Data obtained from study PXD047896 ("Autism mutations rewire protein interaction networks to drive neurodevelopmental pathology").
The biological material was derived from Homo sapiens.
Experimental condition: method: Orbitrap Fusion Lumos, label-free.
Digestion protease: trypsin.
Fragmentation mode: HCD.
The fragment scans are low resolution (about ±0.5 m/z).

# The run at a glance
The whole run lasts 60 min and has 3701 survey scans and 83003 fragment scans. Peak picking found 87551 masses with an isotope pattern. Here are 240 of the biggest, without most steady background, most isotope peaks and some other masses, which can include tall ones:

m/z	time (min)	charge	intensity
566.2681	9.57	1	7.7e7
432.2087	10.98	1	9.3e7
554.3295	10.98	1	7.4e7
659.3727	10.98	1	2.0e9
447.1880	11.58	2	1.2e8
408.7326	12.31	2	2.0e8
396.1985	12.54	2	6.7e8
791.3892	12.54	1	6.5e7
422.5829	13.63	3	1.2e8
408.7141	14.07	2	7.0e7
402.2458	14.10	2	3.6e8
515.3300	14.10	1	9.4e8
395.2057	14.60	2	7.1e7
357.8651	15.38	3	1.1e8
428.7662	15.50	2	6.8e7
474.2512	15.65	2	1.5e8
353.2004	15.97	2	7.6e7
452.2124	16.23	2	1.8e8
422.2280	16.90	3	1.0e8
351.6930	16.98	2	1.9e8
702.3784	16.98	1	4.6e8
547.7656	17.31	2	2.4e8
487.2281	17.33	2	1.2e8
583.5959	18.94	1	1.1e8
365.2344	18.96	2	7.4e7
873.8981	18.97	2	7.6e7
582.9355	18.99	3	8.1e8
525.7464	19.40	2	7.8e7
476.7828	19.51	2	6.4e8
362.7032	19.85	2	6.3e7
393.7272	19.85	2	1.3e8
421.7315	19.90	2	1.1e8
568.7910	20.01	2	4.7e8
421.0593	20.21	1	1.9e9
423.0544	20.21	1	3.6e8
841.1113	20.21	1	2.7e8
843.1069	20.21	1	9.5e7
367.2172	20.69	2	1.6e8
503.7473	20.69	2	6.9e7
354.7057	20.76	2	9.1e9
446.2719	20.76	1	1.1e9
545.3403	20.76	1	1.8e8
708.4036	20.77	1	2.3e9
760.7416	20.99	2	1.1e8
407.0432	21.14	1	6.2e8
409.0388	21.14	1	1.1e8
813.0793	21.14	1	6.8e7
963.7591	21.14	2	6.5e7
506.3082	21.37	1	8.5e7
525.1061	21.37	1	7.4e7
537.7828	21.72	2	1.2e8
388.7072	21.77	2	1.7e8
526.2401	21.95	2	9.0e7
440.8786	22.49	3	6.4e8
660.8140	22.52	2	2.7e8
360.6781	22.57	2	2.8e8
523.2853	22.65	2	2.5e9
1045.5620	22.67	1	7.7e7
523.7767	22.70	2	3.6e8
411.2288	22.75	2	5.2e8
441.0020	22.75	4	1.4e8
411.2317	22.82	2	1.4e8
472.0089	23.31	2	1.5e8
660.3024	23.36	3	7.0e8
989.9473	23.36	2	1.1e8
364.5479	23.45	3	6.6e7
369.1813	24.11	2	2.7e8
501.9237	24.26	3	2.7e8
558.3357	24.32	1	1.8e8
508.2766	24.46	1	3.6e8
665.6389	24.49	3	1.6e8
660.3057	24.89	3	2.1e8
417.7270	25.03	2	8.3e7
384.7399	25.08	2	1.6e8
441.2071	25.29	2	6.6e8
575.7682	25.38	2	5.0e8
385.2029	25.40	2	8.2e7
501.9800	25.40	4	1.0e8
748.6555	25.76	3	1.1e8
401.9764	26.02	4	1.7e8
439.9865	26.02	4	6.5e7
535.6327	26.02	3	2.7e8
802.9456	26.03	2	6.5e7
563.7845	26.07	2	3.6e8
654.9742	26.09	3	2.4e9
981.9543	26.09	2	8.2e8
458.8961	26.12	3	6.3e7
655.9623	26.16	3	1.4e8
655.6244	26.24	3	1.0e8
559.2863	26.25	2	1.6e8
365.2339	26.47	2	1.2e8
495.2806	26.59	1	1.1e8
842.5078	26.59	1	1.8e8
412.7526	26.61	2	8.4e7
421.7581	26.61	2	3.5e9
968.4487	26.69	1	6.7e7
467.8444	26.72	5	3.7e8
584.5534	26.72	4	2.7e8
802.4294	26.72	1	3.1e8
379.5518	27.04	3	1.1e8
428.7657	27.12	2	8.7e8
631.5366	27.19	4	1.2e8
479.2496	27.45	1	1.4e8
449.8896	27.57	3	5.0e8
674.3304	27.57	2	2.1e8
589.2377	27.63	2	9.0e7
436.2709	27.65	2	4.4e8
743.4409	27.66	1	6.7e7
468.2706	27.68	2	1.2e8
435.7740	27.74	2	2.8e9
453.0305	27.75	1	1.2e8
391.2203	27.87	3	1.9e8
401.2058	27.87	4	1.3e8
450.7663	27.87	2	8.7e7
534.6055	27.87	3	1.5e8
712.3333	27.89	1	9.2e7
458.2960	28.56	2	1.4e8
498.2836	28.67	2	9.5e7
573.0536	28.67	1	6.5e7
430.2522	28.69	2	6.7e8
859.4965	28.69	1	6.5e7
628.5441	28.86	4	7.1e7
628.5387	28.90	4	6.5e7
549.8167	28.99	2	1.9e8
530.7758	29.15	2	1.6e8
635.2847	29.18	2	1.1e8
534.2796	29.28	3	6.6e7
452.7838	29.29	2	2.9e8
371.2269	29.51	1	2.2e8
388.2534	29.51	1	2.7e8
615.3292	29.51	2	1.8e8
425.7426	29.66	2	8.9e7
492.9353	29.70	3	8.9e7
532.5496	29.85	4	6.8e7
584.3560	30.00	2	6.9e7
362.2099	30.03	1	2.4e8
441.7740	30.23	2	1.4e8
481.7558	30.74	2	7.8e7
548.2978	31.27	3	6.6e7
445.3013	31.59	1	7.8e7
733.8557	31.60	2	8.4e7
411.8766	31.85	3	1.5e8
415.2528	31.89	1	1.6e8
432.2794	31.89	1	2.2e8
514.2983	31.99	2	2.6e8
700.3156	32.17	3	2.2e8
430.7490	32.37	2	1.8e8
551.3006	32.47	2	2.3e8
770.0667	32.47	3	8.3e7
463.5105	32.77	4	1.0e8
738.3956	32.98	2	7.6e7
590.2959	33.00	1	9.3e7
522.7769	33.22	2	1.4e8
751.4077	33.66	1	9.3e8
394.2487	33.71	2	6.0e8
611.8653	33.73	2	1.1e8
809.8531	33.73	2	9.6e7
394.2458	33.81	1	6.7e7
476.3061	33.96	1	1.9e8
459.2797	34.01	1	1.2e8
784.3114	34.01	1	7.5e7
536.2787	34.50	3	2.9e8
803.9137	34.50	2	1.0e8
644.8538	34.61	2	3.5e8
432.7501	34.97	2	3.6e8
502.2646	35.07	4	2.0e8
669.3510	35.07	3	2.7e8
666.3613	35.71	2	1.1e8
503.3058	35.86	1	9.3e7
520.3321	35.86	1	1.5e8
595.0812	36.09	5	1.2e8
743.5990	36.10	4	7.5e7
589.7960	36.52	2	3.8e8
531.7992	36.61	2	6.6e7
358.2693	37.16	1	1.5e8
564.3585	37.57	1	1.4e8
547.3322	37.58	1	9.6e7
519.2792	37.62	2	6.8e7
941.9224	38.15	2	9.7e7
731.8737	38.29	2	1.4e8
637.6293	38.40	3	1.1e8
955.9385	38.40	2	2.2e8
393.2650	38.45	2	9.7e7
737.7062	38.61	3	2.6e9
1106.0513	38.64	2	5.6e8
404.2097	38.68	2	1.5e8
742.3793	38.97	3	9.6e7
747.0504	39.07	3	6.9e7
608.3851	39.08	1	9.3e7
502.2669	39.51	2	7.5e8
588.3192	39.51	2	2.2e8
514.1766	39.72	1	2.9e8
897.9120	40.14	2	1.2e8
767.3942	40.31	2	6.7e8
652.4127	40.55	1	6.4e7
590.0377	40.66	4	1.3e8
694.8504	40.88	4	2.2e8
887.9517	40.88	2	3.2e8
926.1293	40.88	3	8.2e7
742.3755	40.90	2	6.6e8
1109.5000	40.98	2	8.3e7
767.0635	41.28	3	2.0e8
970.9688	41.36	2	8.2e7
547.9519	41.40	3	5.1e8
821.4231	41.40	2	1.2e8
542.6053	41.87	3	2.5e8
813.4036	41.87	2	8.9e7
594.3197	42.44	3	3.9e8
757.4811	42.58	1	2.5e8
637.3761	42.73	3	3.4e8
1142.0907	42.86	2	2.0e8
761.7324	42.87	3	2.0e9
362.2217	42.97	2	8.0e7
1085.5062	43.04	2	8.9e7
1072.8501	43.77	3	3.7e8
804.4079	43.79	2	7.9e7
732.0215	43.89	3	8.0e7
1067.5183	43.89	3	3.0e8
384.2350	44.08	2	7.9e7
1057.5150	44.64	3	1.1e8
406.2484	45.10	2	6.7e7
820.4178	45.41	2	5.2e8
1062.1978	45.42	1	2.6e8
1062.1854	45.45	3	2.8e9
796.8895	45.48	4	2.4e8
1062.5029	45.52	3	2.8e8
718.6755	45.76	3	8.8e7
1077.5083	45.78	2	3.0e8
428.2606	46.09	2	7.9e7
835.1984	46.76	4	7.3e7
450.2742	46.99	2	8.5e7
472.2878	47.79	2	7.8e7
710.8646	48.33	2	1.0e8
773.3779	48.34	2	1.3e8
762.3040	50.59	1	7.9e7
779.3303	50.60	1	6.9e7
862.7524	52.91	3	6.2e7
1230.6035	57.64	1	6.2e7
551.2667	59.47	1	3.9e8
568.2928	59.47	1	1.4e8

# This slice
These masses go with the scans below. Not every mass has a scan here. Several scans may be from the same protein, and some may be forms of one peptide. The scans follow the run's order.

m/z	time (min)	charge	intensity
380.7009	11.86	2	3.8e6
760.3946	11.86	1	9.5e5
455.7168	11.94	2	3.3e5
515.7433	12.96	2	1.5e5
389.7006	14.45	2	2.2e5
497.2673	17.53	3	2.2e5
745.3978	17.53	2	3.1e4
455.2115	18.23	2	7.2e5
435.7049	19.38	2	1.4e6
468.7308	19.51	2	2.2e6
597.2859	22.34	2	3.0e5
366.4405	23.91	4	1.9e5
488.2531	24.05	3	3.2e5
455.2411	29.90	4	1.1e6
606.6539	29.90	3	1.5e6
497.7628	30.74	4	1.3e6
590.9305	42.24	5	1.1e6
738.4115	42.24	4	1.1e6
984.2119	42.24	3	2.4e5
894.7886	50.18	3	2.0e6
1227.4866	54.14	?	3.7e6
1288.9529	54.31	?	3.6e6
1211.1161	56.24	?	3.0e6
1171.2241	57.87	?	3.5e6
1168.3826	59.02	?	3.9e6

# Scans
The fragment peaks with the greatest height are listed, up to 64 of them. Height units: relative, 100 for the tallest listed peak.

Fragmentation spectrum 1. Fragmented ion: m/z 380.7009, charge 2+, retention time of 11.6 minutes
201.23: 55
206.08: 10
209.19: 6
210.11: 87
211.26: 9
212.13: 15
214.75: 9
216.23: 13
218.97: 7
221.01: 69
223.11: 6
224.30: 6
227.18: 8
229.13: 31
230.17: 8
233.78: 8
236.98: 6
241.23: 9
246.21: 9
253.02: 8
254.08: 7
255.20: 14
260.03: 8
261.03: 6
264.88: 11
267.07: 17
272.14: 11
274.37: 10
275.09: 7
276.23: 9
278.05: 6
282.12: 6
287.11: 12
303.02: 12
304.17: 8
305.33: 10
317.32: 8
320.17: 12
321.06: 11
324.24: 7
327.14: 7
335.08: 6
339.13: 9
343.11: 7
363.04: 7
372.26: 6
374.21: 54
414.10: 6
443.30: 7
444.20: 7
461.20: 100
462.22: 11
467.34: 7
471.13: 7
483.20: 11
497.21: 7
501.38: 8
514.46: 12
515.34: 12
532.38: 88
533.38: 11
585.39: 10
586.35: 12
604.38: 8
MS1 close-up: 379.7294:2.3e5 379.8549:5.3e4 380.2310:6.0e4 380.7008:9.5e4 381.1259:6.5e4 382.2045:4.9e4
ID: EVASGAAR, probability 99%
Identified fragments:
a2+	201.23
b2+	229.13
y2+	246.21
a3+	272.14
b3-H2O+	282.12
y3+	317.32
y4+	374.21
y5-H2O+	443.30
y5+	461.20
y5+ isotope	462.22
b6-H2O+	497.21
b6+	515.34
y6+	532.38
y6+ isotope	533.38
b7+	586.35

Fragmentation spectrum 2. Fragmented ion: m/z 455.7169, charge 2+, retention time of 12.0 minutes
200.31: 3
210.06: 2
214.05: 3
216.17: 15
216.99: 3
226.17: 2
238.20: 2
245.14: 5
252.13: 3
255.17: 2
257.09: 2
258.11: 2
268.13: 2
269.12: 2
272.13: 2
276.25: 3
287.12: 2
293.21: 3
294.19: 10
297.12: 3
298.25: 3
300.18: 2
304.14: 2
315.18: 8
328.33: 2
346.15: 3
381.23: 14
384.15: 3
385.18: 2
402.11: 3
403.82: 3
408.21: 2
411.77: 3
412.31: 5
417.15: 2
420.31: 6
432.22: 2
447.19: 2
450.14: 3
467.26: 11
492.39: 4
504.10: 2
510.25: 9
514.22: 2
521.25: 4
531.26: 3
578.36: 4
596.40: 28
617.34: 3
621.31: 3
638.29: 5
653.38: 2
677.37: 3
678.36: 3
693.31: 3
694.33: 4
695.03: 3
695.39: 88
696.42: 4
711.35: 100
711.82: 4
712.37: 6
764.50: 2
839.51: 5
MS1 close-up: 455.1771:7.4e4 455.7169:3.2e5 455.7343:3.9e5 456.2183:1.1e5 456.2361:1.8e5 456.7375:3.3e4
ID: AKDEYER, probability 95%
Identified fragments:
b2+	200.31
b3-NH3+	298.25
b3+	315.18
y3+	467.26
y4-H2O+	578.36
y4+	596.40
y5-H2O+	693.31
y5-NH3+	694.33
y5+	711.35
y6+	839.51

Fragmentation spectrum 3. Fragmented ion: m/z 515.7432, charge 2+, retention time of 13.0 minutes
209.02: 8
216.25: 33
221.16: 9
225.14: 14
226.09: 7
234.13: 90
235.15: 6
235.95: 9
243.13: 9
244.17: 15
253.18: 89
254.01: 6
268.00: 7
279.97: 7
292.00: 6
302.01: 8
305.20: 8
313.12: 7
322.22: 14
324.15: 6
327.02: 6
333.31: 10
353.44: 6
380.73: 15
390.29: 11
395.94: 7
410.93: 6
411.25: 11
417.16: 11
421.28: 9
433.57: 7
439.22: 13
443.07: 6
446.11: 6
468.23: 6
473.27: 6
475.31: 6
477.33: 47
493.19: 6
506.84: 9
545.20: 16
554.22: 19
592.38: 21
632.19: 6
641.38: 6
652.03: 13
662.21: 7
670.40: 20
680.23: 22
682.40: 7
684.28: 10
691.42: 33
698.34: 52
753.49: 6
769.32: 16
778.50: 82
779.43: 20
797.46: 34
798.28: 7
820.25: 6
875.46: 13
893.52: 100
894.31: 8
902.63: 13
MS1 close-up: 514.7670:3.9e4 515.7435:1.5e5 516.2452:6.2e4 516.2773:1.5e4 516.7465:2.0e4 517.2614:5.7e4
ID: HDSVDSGVSK, probability 99%
Identified fragments:
a2+	225.14
y2+	234.13
b2+	253.18
b3-H2O+	322.22
y3+	333.31
y4+	390.29
a4+	411.25
b4-H2O+	421.28
b4+	439.22
y5+	477.33
precursor-H2O++	506.84
b5+	554.22
y6+	592.38
b6+	641.38
b7-H2O+	680.23
y7+	691.42
b7+	698.34
y8+	778.50
b8+	797.46
b8+ isotope	798.28
y9-H2O+	875.46
y9+	893.52

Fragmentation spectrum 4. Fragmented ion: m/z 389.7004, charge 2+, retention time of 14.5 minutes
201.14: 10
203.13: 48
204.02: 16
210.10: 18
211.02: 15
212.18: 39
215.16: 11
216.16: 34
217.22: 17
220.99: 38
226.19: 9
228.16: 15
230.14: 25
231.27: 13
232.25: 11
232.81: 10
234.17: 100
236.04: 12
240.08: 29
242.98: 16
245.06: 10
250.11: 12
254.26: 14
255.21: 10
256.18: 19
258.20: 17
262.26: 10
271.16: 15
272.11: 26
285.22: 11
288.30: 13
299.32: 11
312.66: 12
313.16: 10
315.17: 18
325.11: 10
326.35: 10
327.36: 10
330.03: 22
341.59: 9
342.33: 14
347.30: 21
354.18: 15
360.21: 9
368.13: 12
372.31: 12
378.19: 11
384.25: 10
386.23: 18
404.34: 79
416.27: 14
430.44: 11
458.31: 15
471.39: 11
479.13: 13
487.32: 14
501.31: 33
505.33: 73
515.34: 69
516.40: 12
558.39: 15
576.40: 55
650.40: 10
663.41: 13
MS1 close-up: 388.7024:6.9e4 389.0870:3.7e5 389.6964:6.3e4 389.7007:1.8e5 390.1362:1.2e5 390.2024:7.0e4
ID: DSATGLSK, probability 90%
Identified fragments:
b2+	203.13
y2+	234.17
b3-H2O+	256.18
y3+	347.30
y4+	404.34
y5+	505.33
y6-H2O+	558.39
y6+	576.40
y7+	663.41

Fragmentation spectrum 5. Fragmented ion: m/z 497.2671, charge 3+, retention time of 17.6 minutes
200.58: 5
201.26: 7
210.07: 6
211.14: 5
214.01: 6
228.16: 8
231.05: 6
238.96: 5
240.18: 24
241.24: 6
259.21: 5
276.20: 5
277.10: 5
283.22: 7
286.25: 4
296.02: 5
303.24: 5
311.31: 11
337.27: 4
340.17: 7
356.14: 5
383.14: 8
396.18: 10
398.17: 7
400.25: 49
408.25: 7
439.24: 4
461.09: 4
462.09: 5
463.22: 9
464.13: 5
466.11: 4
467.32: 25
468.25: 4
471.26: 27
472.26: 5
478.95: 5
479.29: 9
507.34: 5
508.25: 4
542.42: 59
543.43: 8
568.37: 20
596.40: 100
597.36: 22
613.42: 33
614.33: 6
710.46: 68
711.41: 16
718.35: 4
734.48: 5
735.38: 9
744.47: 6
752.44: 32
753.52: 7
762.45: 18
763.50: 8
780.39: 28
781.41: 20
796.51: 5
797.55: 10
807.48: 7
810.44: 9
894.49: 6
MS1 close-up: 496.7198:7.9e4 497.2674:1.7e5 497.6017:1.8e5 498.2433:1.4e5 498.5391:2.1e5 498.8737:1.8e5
ID: RAPAAEPSPAAAPAGR, probability 99%
Identified fragments:
b2+	228.16
y3+	303.24
b4+	396.18
y4+	400.25
b5+	467.32
b5+ isotope	468.25
y5+	471.26
y5+ isotope	472.26
y6+	542.42
y6+ isotope	543.43
a6+	568.37
b6+	596.40
b6+ isotope	597.36
y7+	613.42
y7+ isotope	614.33
y8+	710.46
y8+ isotope	711.41
b8-H2O+	762.45
b8-H2O+ isotope	763.50
b8+	780.39
y9+	797.55
y10+	894.49

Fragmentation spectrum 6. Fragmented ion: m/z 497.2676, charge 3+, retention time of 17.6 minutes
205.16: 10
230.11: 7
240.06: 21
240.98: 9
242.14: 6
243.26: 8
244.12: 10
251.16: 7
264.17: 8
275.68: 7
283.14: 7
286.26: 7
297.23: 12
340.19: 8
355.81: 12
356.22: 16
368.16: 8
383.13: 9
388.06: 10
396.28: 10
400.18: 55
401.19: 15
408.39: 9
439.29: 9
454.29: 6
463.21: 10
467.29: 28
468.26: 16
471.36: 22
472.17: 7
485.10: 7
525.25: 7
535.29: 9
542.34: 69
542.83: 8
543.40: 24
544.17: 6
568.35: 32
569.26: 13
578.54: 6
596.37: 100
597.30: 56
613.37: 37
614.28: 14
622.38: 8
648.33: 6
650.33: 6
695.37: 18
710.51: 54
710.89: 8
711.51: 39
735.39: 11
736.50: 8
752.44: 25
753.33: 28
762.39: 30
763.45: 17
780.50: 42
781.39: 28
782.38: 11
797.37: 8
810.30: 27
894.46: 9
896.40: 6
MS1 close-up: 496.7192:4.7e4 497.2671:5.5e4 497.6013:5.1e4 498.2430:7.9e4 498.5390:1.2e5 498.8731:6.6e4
Same precursor as scan 5 and at about the same time. Shared peaks include scan 5's b8+, y4+, y5+, y6+, y7+, y8+, y9+ and y10+.
ID: RAPAAEPSPAAAPAGR, probability 99%
Identified fragments:
y3-NH3+	286.26
a3+	297.23
y8++	355.81
b4+	396.28
y4+	400.18
y4+ isotope	401.19
y5-NH3+	454.29
b5+	467.29
y5+	471.36
y5+ isotope	472.17
y6-NH3+	525.25
y6+	542.34
a6+	568.35
b6+	596.37
y7+	613.37
y7+ isotope	614.28
y8+	710.51
b8-H2O+	762.39
b8-H2O+ isotope	763.45
b8+	780.50
y9+	797.37
y10+	894.46

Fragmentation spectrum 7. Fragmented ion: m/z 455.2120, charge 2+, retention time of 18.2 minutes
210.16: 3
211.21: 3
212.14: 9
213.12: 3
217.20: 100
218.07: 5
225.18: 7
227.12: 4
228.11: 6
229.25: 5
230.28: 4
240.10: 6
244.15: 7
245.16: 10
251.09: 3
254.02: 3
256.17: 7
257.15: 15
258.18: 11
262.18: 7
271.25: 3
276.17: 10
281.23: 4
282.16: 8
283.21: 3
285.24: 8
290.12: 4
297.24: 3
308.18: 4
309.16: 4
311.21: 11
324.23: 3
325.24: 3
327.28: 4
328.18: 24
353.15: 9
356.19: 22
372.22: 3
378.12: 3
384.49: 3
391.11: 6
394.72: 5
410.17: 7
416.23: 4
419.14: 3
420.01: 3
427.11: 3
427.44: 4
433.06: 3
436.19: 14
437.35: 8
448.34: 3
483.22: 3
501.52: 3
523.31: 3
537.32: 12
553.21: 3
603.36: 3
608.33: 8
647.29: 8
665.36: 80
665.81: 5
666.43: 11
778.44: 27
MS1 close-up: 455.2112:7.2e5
ID: MLGATC[+57.0215]EK, probability 99%
Identified fragments:
a2+	217.20
b2-H2O+	227.12
b2+	245.16
y2+	276.17
y3+	436.19
y4+	537.32
y5+	608.33
y6-H2O+	647.29
y6+	665.36
y7+	778.44

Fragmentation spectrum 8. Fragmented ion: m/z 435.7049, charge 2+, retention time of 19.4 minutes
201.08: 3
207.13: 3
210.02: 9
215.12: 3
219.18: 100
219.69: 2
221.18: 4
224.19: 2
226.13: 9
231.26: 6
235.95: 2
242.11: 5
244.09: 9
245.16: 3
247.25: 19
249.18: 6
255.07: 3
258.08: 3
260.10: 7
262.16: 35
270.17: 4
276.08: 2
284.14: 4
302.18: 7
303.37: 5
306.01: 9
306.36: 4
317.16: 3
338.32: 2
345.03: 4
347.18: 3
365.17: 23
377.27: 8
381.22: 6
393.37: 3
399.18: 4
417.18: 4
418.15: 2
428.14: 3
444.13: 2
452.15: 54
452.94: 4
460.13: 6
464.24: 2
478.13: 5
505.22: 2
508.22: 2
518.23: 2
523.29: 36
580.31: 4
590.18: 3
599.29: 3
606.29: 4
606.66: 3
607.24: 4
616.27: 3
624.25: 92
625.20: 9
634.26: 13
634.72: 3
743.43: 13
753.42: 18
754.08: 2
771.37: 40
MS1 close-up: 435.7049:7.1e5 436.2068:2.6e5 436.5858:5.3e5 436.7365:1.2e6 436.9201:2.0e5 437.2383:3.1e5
ID: VFTASCDK, probability 99%
Identified fragments:
a2+	219.18
y2-H2O+	244.09
b2+	247.25
y2+	262.16
y3-H2O+	347.18
y3+	365.17
y4+	452.15
y5-H2O+	505.22
y5+	523.29
y6-H2O+	606.29
y6+	624.25
y6+ isotope	625.20
y7-H2O+	753.42
y7+	771.37

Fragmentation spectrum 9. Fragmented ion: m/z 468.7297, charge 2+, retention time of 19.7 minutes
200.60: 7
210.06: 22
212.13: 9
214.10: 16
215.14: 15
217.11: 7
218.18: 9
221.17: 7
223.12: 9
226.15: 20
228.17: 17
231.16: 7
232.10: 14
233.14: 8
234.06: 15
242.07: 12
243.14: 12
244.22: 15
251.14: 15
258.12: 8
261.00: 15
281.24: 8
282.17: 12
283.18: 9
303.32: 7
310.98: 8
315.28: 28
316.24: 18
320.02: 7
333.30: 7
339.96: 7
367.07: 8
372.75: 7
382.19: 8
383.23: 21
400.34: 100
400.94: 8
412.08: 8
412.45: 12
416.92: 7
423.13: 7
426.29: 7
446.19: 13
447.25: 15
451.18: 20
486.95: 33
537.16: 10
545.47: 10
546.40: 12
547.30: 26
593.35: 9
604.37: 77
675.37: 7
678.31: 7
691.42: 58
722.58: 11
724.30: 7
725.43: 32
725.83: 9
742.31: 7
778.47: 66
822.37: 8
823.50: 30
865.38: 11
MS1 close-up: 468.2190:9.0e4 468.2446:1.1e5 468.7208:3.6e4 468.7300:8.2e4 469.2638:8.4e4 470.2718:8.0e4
ID: ASSSGFPGAR, probability 99%
Identified fragments:
a3+	218.18
b3-H2O+ or y2-H2O+	228.17
y3+	303.32
b4-H2O+	315.28
b4+	333.30
y4-NH3+	383.23
y4+	400.34
b6+	537.16
y5+	547.30
y6+	604.37
y7+	691.42
y8+	778.47
y9+	865.38

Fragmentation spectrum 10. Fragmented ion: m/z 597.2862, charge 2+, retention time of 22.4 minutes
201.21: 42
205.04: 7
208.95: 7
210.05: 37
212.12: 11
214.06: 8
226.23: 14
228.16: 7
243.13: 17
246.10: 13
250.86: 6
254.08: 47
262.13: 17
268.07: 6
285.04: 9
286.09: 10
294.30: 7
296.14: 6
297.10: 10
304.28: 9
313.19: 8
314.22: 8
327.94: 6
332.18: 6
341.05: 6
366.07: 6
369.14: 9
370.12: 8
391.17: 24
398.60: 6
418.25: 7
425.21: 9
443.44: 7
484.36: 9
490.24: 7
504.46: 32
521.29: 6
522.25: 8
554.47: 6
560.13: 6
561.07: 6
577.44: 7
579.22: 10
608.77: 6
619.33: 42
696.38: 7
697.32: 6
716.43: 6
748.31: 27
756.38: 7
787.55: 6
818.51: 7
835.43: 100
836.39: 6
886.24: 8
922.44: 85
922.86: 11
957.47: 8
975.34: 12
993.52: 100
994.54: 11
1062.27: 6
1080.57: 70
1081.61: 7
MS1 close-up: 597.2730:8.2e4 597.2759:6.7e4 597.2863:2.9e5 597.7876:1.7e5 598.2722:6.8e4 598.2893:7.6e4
ID: LSASSEDISER, probability 99%
Identified fragments:
b2+	201.21
y2+	304.28
y3+	391.17
y4+	504.46
y5+	619.33
y6+	748.31
y7+	835.43
y7+ isotope	836.39
y8+	922.44
y9+	993.52
y9+ isotope	994.54
y10+	1080.57
y10+ isotope	1081.61

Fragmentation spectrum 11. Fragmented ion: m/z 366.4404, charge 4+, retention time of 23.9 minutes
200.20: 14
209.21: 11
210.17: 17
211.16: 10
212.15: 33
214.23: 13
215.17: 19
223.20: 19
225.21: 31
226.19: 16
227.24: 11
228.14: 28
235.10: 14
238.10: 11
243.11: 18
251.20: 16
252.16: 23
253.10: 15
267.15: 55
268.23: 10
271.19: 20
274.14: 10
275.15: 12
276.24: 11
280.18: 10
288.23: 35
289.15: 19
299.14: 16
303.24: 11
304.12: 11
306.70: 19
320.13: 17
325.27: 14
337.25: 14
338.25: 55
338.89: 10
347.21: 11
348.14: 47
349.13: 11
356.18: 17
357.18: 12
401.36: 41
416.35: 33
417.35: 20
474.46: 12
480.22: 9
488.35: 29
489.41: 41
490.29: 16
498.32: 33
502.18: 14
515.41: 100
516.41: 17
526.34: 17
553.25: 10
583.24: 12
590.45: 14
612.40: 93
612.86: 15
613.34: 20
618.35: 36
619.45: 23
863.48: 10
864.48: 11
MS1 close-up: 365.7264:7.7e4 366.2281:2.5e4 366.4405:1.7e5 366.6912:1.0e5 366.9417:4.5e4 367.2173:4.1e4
ID: MMSHLNHPNIIR, probability 98%
Identified fragments:
y2+	288.23
y3+	401.36
y4+	515.41
y4+ isotope	516.41
y5+	612.40
y7+	863.48

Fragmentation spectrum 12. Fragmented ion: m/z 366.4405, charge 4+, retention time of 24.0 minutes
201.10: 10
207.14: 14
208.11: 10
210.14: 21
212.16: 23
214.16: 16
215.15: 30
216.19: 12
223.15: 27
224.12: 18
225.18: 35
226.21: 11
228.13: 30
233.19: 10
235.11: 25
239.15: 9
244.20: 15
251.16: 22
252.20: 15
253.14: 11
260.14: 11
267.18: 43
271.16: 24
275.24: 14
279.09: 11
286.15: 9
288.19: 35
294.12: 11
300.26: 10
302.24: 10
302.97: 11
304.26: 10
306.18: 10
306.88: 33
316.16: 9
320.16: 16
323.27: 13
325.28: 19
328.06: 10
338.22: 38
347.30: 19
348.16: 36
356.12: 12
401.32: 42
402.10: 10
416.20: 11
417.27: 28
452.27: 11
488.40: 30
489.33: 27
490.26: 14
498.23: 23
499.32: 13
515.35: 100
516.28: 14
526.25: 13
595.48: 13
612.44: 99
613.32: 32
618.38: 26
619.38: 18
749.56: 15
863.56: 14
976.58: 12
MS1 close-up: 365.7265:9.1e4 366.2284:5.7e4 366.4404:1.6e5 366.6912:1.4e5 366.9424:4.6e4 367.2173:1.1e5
The same precursor as scan 11 and at about the same time. Shared peaks include scan 11's y2+, y3+, y4+, y5+ and y7+.
ID: MMSHLNHPNIIR, probability 99%
Identified fragments:
b4++	244.20
y2-NH3+	271.16
y2+	288.19
y5++	306.88
y3+	401.32
y4+	515.35
y4+ isotope	516.28
y5+	612.44
y5+ isotope	613.32
y6+	749.56
y7+	863.56
y8+	976.58

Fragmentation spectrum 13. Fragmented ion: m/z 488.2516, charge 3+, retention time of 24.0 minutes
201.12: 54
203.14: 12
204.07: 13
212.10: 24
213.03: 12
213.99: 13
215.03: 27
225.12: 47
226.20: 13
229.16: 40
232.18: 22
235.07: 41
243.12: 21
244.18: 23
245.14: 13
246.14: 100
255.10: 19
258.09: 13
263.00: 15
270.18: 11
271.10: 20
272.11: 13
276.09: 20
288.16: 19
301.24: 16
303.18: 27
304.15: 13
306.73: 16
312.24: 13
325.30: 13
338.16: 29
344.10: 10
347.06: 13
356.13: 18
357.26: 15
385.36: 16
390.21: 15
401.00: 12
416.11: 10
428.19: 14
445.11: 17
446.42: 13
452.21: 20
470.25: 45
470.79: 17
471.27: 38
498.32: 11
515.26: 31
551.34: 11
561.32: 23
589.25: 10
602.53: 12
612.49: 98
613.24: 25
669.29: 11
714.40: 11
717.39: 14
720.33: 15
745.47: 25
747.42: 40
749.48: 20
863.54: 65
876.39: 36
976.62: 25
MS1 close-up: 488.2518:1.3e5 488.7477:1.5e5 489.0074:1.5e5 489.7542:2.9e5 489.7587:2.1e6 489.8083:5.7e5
Same neutral mass as scan 12, in a different charge state and at about the same time. The peaks in common include scan 12's b4++, y2+, y4+, y5+, y6+, y7+ and y8+.
ID: MMSHLNHPNIIR, probability 99%
Identified fragments:
y3++	201.12
a2+	235.07
b4++	244.18
b2+	263.00
y2+	288.16
y4-NH3+	498.32
y4+	515.26
y5+	612.49
b6+	714.40
y6+	749.48
y7+	863.54
y8+	976.62

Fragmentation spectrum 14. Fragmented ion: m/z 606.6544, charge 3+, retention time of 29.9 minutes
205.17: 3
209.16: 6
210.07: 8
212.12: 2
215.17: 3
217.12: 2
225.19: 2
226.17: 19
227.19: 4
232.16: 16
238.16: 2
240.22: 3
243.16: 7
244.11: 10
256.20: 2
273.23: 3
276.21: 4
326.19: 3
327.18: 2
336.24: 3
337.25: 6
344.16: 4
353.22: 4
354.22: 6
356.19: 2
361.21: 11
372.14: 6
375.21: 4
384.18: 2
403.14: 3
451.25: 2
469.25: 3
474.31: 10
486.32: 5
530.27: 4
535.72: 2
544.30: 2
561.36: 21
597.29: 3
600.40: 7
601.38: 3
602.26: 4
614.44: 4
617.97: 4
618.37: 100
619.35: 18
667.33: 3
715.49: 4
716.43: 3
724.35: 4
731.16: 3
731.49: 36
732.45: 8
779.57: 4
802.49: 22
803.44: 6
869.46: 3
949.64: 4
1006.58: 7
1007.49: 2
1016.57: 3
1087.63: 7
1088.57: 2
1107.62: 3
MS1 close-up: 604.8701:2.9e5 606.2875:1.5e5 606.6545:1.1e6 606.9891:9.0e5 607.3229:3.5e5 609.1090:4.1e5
ID: DKQNKPTGFALGSIEGR, probability 99%
Identified fragments:
y2-NH3+	215.17
b2-H2O+	226.17
y2+	232.16
b2+	244.11
b3-H2O+	354.22
y3+	361.21
b3+	372.14
b4-NH3+	469.25
y4+	474.31
b4+	486.32
y5+	561.36
y6-H2O+	600.40
b5+	614.44
y6+	618.37
y6+ isotope	619.35
y7+	731.49
y7+ isotope	732.45
y8+	802.49
y8+ isotope	803.44
b8+	869.46
y9+	949.64
y10+	1006.58
y10+ isotope	1007.49
b9+	1016.57
b10+	1087.63
b10+ isotope	1088.57
y11+	1107.62

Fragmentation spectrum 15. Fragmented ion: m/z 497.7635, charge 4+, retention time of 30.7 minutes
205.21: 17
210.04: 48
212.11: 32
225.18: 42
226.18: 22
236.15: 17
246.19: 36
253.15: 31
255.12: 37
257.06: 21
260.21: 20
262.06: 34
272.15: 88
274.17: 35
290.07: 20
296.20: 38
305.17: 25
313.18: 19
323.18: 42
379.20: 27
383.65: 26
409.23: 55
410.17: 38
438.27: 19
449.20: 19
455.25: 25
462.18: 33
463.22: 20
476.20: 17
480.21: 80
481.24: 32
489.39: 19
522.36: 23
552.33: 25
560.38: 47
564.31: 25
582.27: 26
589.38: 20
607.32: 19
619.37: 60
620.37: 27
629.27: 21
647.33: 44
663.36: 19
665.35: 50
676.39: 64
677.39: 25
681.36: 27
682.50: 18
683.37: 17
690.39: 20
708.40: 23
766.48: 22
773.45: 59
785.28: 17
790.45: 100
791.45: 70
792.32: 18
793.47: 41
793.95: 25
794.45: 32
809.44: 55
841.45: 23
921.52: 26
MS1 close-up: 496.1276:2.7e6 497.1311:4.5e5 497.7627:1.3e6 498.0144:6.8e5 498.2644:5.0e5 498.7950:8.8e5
ID: IC[+57.0215]EGIRPQIMNGPLHPR, probability 99%
Identified fragments:
y3++	205.21
a2+	246.19
y2+	272.15
b2+	274.17
y3+	409.23
y4+	522.36
y10++	582.27
y5+	619.37
y5+ isotope	620.37
y6+	676.39
y6+ isotope	677.39
y12++	708.40
y7+	790.45
y14++	793.47
b7-NH3+	809.44
y8+	921.52

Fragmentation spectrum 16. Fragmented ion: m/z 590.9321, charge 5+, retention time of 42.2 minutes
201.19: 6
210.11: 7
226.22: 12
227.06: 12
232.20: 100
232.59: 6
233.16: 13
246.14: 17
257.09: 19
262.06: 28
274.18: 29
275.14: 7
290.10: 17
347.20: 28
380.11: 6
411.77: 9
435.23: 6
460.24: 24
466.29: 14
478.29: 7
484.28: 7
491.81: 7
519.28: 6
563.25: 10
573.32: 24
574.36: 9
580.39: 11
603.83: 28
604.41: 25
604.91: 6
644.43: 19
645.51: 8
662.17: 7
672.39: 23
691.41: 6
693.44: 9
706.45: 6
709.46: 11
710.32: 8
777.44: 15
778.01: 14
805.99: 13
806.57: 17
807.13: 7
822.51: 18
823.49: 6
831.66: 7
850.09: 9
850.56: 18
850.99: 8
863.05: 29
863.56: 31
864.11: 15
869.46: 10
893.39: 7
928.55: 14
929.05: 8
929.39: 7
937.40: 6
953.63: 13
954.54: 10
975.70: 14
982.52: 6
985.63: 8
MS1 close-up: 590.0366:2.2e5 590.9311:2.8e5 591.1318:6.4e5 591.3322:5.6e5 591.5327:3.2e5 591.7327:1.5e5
ID: IC[+57.0215]EGIR[+28.0313]PQIMNGPLHPRPLVALLDGR, probability 80%
Identified fragments:
y2+	232.20
a2+	246.14
b2+	274.18
y3+	347.20
b4+ or y4+	460.24
b8++	491.81
b5+ or y5+	573.32
y6+	644.43
y6+ isotope	645.51
y14++	777.44
y15++	805.99
y16++	863.05
y17++	928.55
y9+	953.63
y9+ isotope	954.54
b8+	982.52

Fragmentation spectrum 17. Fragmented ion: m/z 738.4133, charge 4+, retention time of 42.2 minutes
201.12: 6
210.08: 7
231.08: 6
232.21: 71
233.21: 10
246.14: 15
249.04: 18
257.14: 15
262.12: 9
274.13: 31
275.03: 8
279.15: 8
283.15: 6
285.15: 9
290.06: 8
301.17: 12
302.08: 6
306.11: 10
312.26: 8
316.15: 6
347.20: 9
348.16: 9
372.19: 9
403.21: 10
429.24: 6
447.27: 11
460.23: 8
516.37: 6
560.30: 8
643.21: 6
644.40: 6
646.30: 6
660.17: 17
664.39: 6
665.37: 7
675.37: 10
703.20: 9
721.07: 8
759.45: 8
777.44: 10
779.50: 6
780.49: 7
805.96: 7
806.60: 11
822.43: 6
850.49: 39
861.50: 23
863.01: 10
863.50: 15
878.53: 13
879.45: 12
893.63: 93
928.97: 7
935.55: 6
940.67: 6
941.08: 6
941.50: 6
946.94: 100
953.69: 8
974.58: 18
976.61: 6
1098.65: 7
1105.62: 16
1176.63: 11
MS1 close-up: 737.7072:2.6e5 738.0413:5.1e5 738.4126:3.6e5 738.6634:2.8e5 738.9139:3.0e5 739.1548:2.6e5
ID: IC[+57.0215]EGIR[+28.0313]PQIMNGPLHPRPLVALLDGR, probability 80%
Identified fragments:
y2+	232.21
a2+	246.14
b2+	274.13
y3+	347.20
y7++	372.19
b3+	403.21
y4+ or b4+	460.23
y6+	644.40
y14++	777.44
y15++	805.96
y23+++	850.49
y16++	863.01
y24+++	893.63
y9-H2O+	935.55
y25+++	946.94
y9+	953.69

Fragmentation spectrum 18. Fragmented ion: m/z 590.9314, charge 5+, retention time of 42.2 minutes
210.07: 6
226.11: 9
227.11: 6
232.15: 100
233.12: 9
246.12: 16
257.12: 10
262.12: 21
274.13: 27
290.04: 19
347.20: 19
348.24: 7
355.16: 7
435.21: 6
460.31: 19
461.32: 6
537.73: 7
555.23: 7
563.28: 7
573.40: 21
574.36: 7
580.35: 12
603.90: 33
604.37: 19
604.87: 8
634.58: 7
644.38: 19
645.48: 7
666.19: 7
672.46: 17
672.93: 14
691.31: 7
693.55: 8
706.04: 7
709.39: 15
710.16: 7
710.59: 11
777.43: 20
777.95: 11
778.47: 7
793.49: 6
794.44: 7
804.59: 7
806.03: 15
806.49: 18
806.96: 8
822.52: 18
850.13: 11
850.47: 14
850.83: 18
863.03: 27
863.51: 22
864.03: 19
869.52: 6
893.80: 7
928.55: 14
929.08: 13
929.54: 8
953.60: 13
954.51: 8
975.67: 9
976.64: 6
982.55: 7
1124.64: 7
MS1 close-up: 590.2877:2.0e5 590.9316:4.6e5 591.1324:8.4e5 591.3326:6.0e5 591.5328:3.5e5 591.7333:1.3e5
ID: IC[+57.0215]EGIR[+28.0313]PQIMNGPLHPRPLVALLDGR, probability 80%
Identified fragments:
y2+	232.15
a2+	246.12
b2+	274.13
y3+	347.20
y4+	460.31
y4+ isotope	461.32
y5+	573.40
y5+ isotope	574.36
y11++	603.90
y6+	644.38
y6+ isotope	645.48
y12++	672.46
y14++	777.43
b14++	804.59
y15++	806.03
y23+++	850.47
y16++	863.03
y17++	928.55
y9+	953.60
b8+	982.55

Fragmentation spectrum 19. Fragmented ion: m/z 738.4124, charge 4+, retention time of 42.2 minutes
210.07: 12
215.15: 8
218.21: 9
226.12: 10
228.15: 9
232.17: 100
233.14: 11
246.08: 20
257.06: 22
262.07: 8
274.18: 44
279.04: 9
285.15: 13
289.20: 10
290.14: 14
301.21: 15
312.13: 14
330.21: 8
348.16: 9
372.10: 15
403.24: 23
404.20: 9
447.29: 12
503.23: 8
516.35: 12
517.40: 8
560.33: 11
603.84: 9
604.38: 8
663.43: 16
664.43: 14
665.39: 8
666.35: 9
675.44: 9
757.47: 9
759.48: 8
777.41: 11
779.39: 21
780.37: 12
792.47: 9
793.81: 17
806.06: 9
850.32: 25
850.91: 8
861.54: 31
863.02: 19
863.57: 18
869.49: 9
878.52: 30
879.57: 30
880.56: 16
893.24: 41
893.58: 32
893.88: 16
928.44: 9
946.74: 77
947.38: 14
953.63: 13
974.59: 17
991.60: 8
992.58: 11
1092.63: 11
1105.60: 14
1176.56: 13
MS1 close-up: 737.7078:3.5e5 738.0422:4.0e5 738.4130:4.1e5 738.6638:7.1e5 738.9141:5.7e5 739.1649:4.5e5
ID: IC[+57.0215]EGIR[+28.0313]PQIMNGPLHPRPLVALLDGR, probability 85%
Identified fragments:
y2-NH3+	215.15
y2+	232.17
a2+	246.08
b2+	274.18
y3-NH3+	330.21
b3+	403.24
b6+	757.47
y14++	777.41
y21+++ or b21+++	793.81
y15++	806.06
y16++	863.02
y24+++	893.24
y17++	928.44
y25+++	946.74
y9+	953.63

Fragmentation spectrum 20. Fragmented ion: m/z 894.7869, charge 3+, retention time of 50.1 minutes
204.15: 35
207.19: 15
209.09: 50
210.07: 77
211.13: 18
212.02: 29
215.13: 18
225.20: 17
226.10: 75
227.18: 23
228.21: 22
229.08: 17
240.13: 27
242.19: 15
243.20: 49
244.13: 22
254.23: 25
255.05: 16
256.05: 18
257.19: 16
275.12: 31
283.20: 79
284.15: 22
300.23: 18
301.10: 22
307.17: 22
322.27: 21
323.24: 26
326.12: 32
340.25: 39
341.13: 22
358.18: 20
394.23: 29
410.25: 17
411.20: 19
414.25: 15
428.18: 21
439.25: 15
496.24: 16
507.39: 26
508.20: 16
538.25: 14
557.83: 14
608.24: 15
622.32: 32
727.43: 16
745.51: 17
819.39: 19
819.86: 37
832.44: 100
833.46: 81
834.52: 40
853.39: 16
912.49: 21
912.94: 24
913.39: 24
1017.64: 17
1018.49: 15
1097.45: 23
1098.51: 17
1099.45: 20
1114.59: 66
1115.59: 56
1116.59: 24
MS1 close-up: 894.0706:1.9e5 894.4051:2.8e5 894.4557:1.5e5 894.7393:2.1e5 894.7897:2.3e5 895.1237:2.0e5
ID: unidentified

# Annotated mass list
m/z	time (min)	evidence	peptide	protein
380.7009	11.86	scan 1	EVASGAAR	CTBP2 (or a close relative)
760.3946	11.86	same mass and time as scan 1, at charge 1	EVASGAAR	CTBP2 (or a close relative)
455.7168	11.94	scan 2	AKDEYER	DCP1A
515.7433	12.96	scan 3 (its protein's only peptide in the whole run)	HDSVDSGVSK	GPBP1L1 (rests on one peptide)
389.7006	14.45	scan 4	DSATGLSK	U2AF2
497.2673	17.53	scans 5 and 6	RAPAAEPSPAAAPAGR	MAP3K1
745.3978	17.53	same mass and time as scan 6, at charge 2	RAPAAEPSPAAAPAGR	MAP3K1
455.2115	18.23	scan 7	MLGATC[+57.0215]EK	MAP3K1
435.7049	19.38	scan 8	VFTASCDK	RAE1
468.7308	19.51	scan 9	ASSSGFPGAR	MAP3K1
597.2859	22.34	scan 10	LSASSEDISER	MAP3K1
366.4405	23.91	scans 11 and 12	MMSHLNHPNIIR	MAP3K1
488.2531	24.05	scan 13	MMSHLNHPNIIR	MAP3K1
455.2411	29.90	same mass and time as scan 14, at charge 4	DKQNKPTGFALGSIEGR	RAE1
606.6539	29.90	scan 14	DKQNKPTGFALGSIEGR	RAE1
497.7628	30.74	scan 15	IC[+57.0215]EGIRPQIMNGPLHPR	CTBP2
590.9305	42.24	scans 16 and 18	IC[+57.0215]EGIR[+28.0313]PQIMNGPLHPRPLVALLDGR (uncertain)	CTBP2, if the peptide is right
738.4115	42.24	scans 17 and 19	IC[+57.0215]EGIR[+28.0313]PQIMNGPLHPRPLVALLDGR	CTBP2
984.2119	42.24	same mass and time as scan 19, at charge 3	IC[+57.0215]EGIR[+28.0313]PQIMNGPLHPRPLVALLDGR	CTBP2
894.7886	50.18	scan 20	unknown	-
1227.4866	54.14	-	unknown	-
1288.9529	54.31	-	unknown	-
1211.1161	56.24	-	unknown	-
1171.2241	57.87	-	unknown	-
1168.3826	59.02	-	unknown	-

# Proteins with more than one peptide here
- Scans 1, 15 and 19: 3 peptides of C-terminal-binding protein 2 (CTBP2, P56545). These scans cover residues 17-42 and 170-177 of its 445 residues. 1 of the peptides could also come from a close relative. Scans 16, 17 and 18 may belong here too.
- Scans 5, 6, 7, 9, 10, 11, 12 and 13: 5 peptides of Mitogen-activated protein kinase kinase kinase 1 (MAP3K1, Q13233). These scans cover residues 9-18, 147-162, 920-930 and 1297-1316 of its 1512 residues.
- Scans 8 and 14: 2 peptides of mRNA export factor RAE1 (RAE1, P78406). These scans cover residues 101-108 and 223-239 of its 368 residues.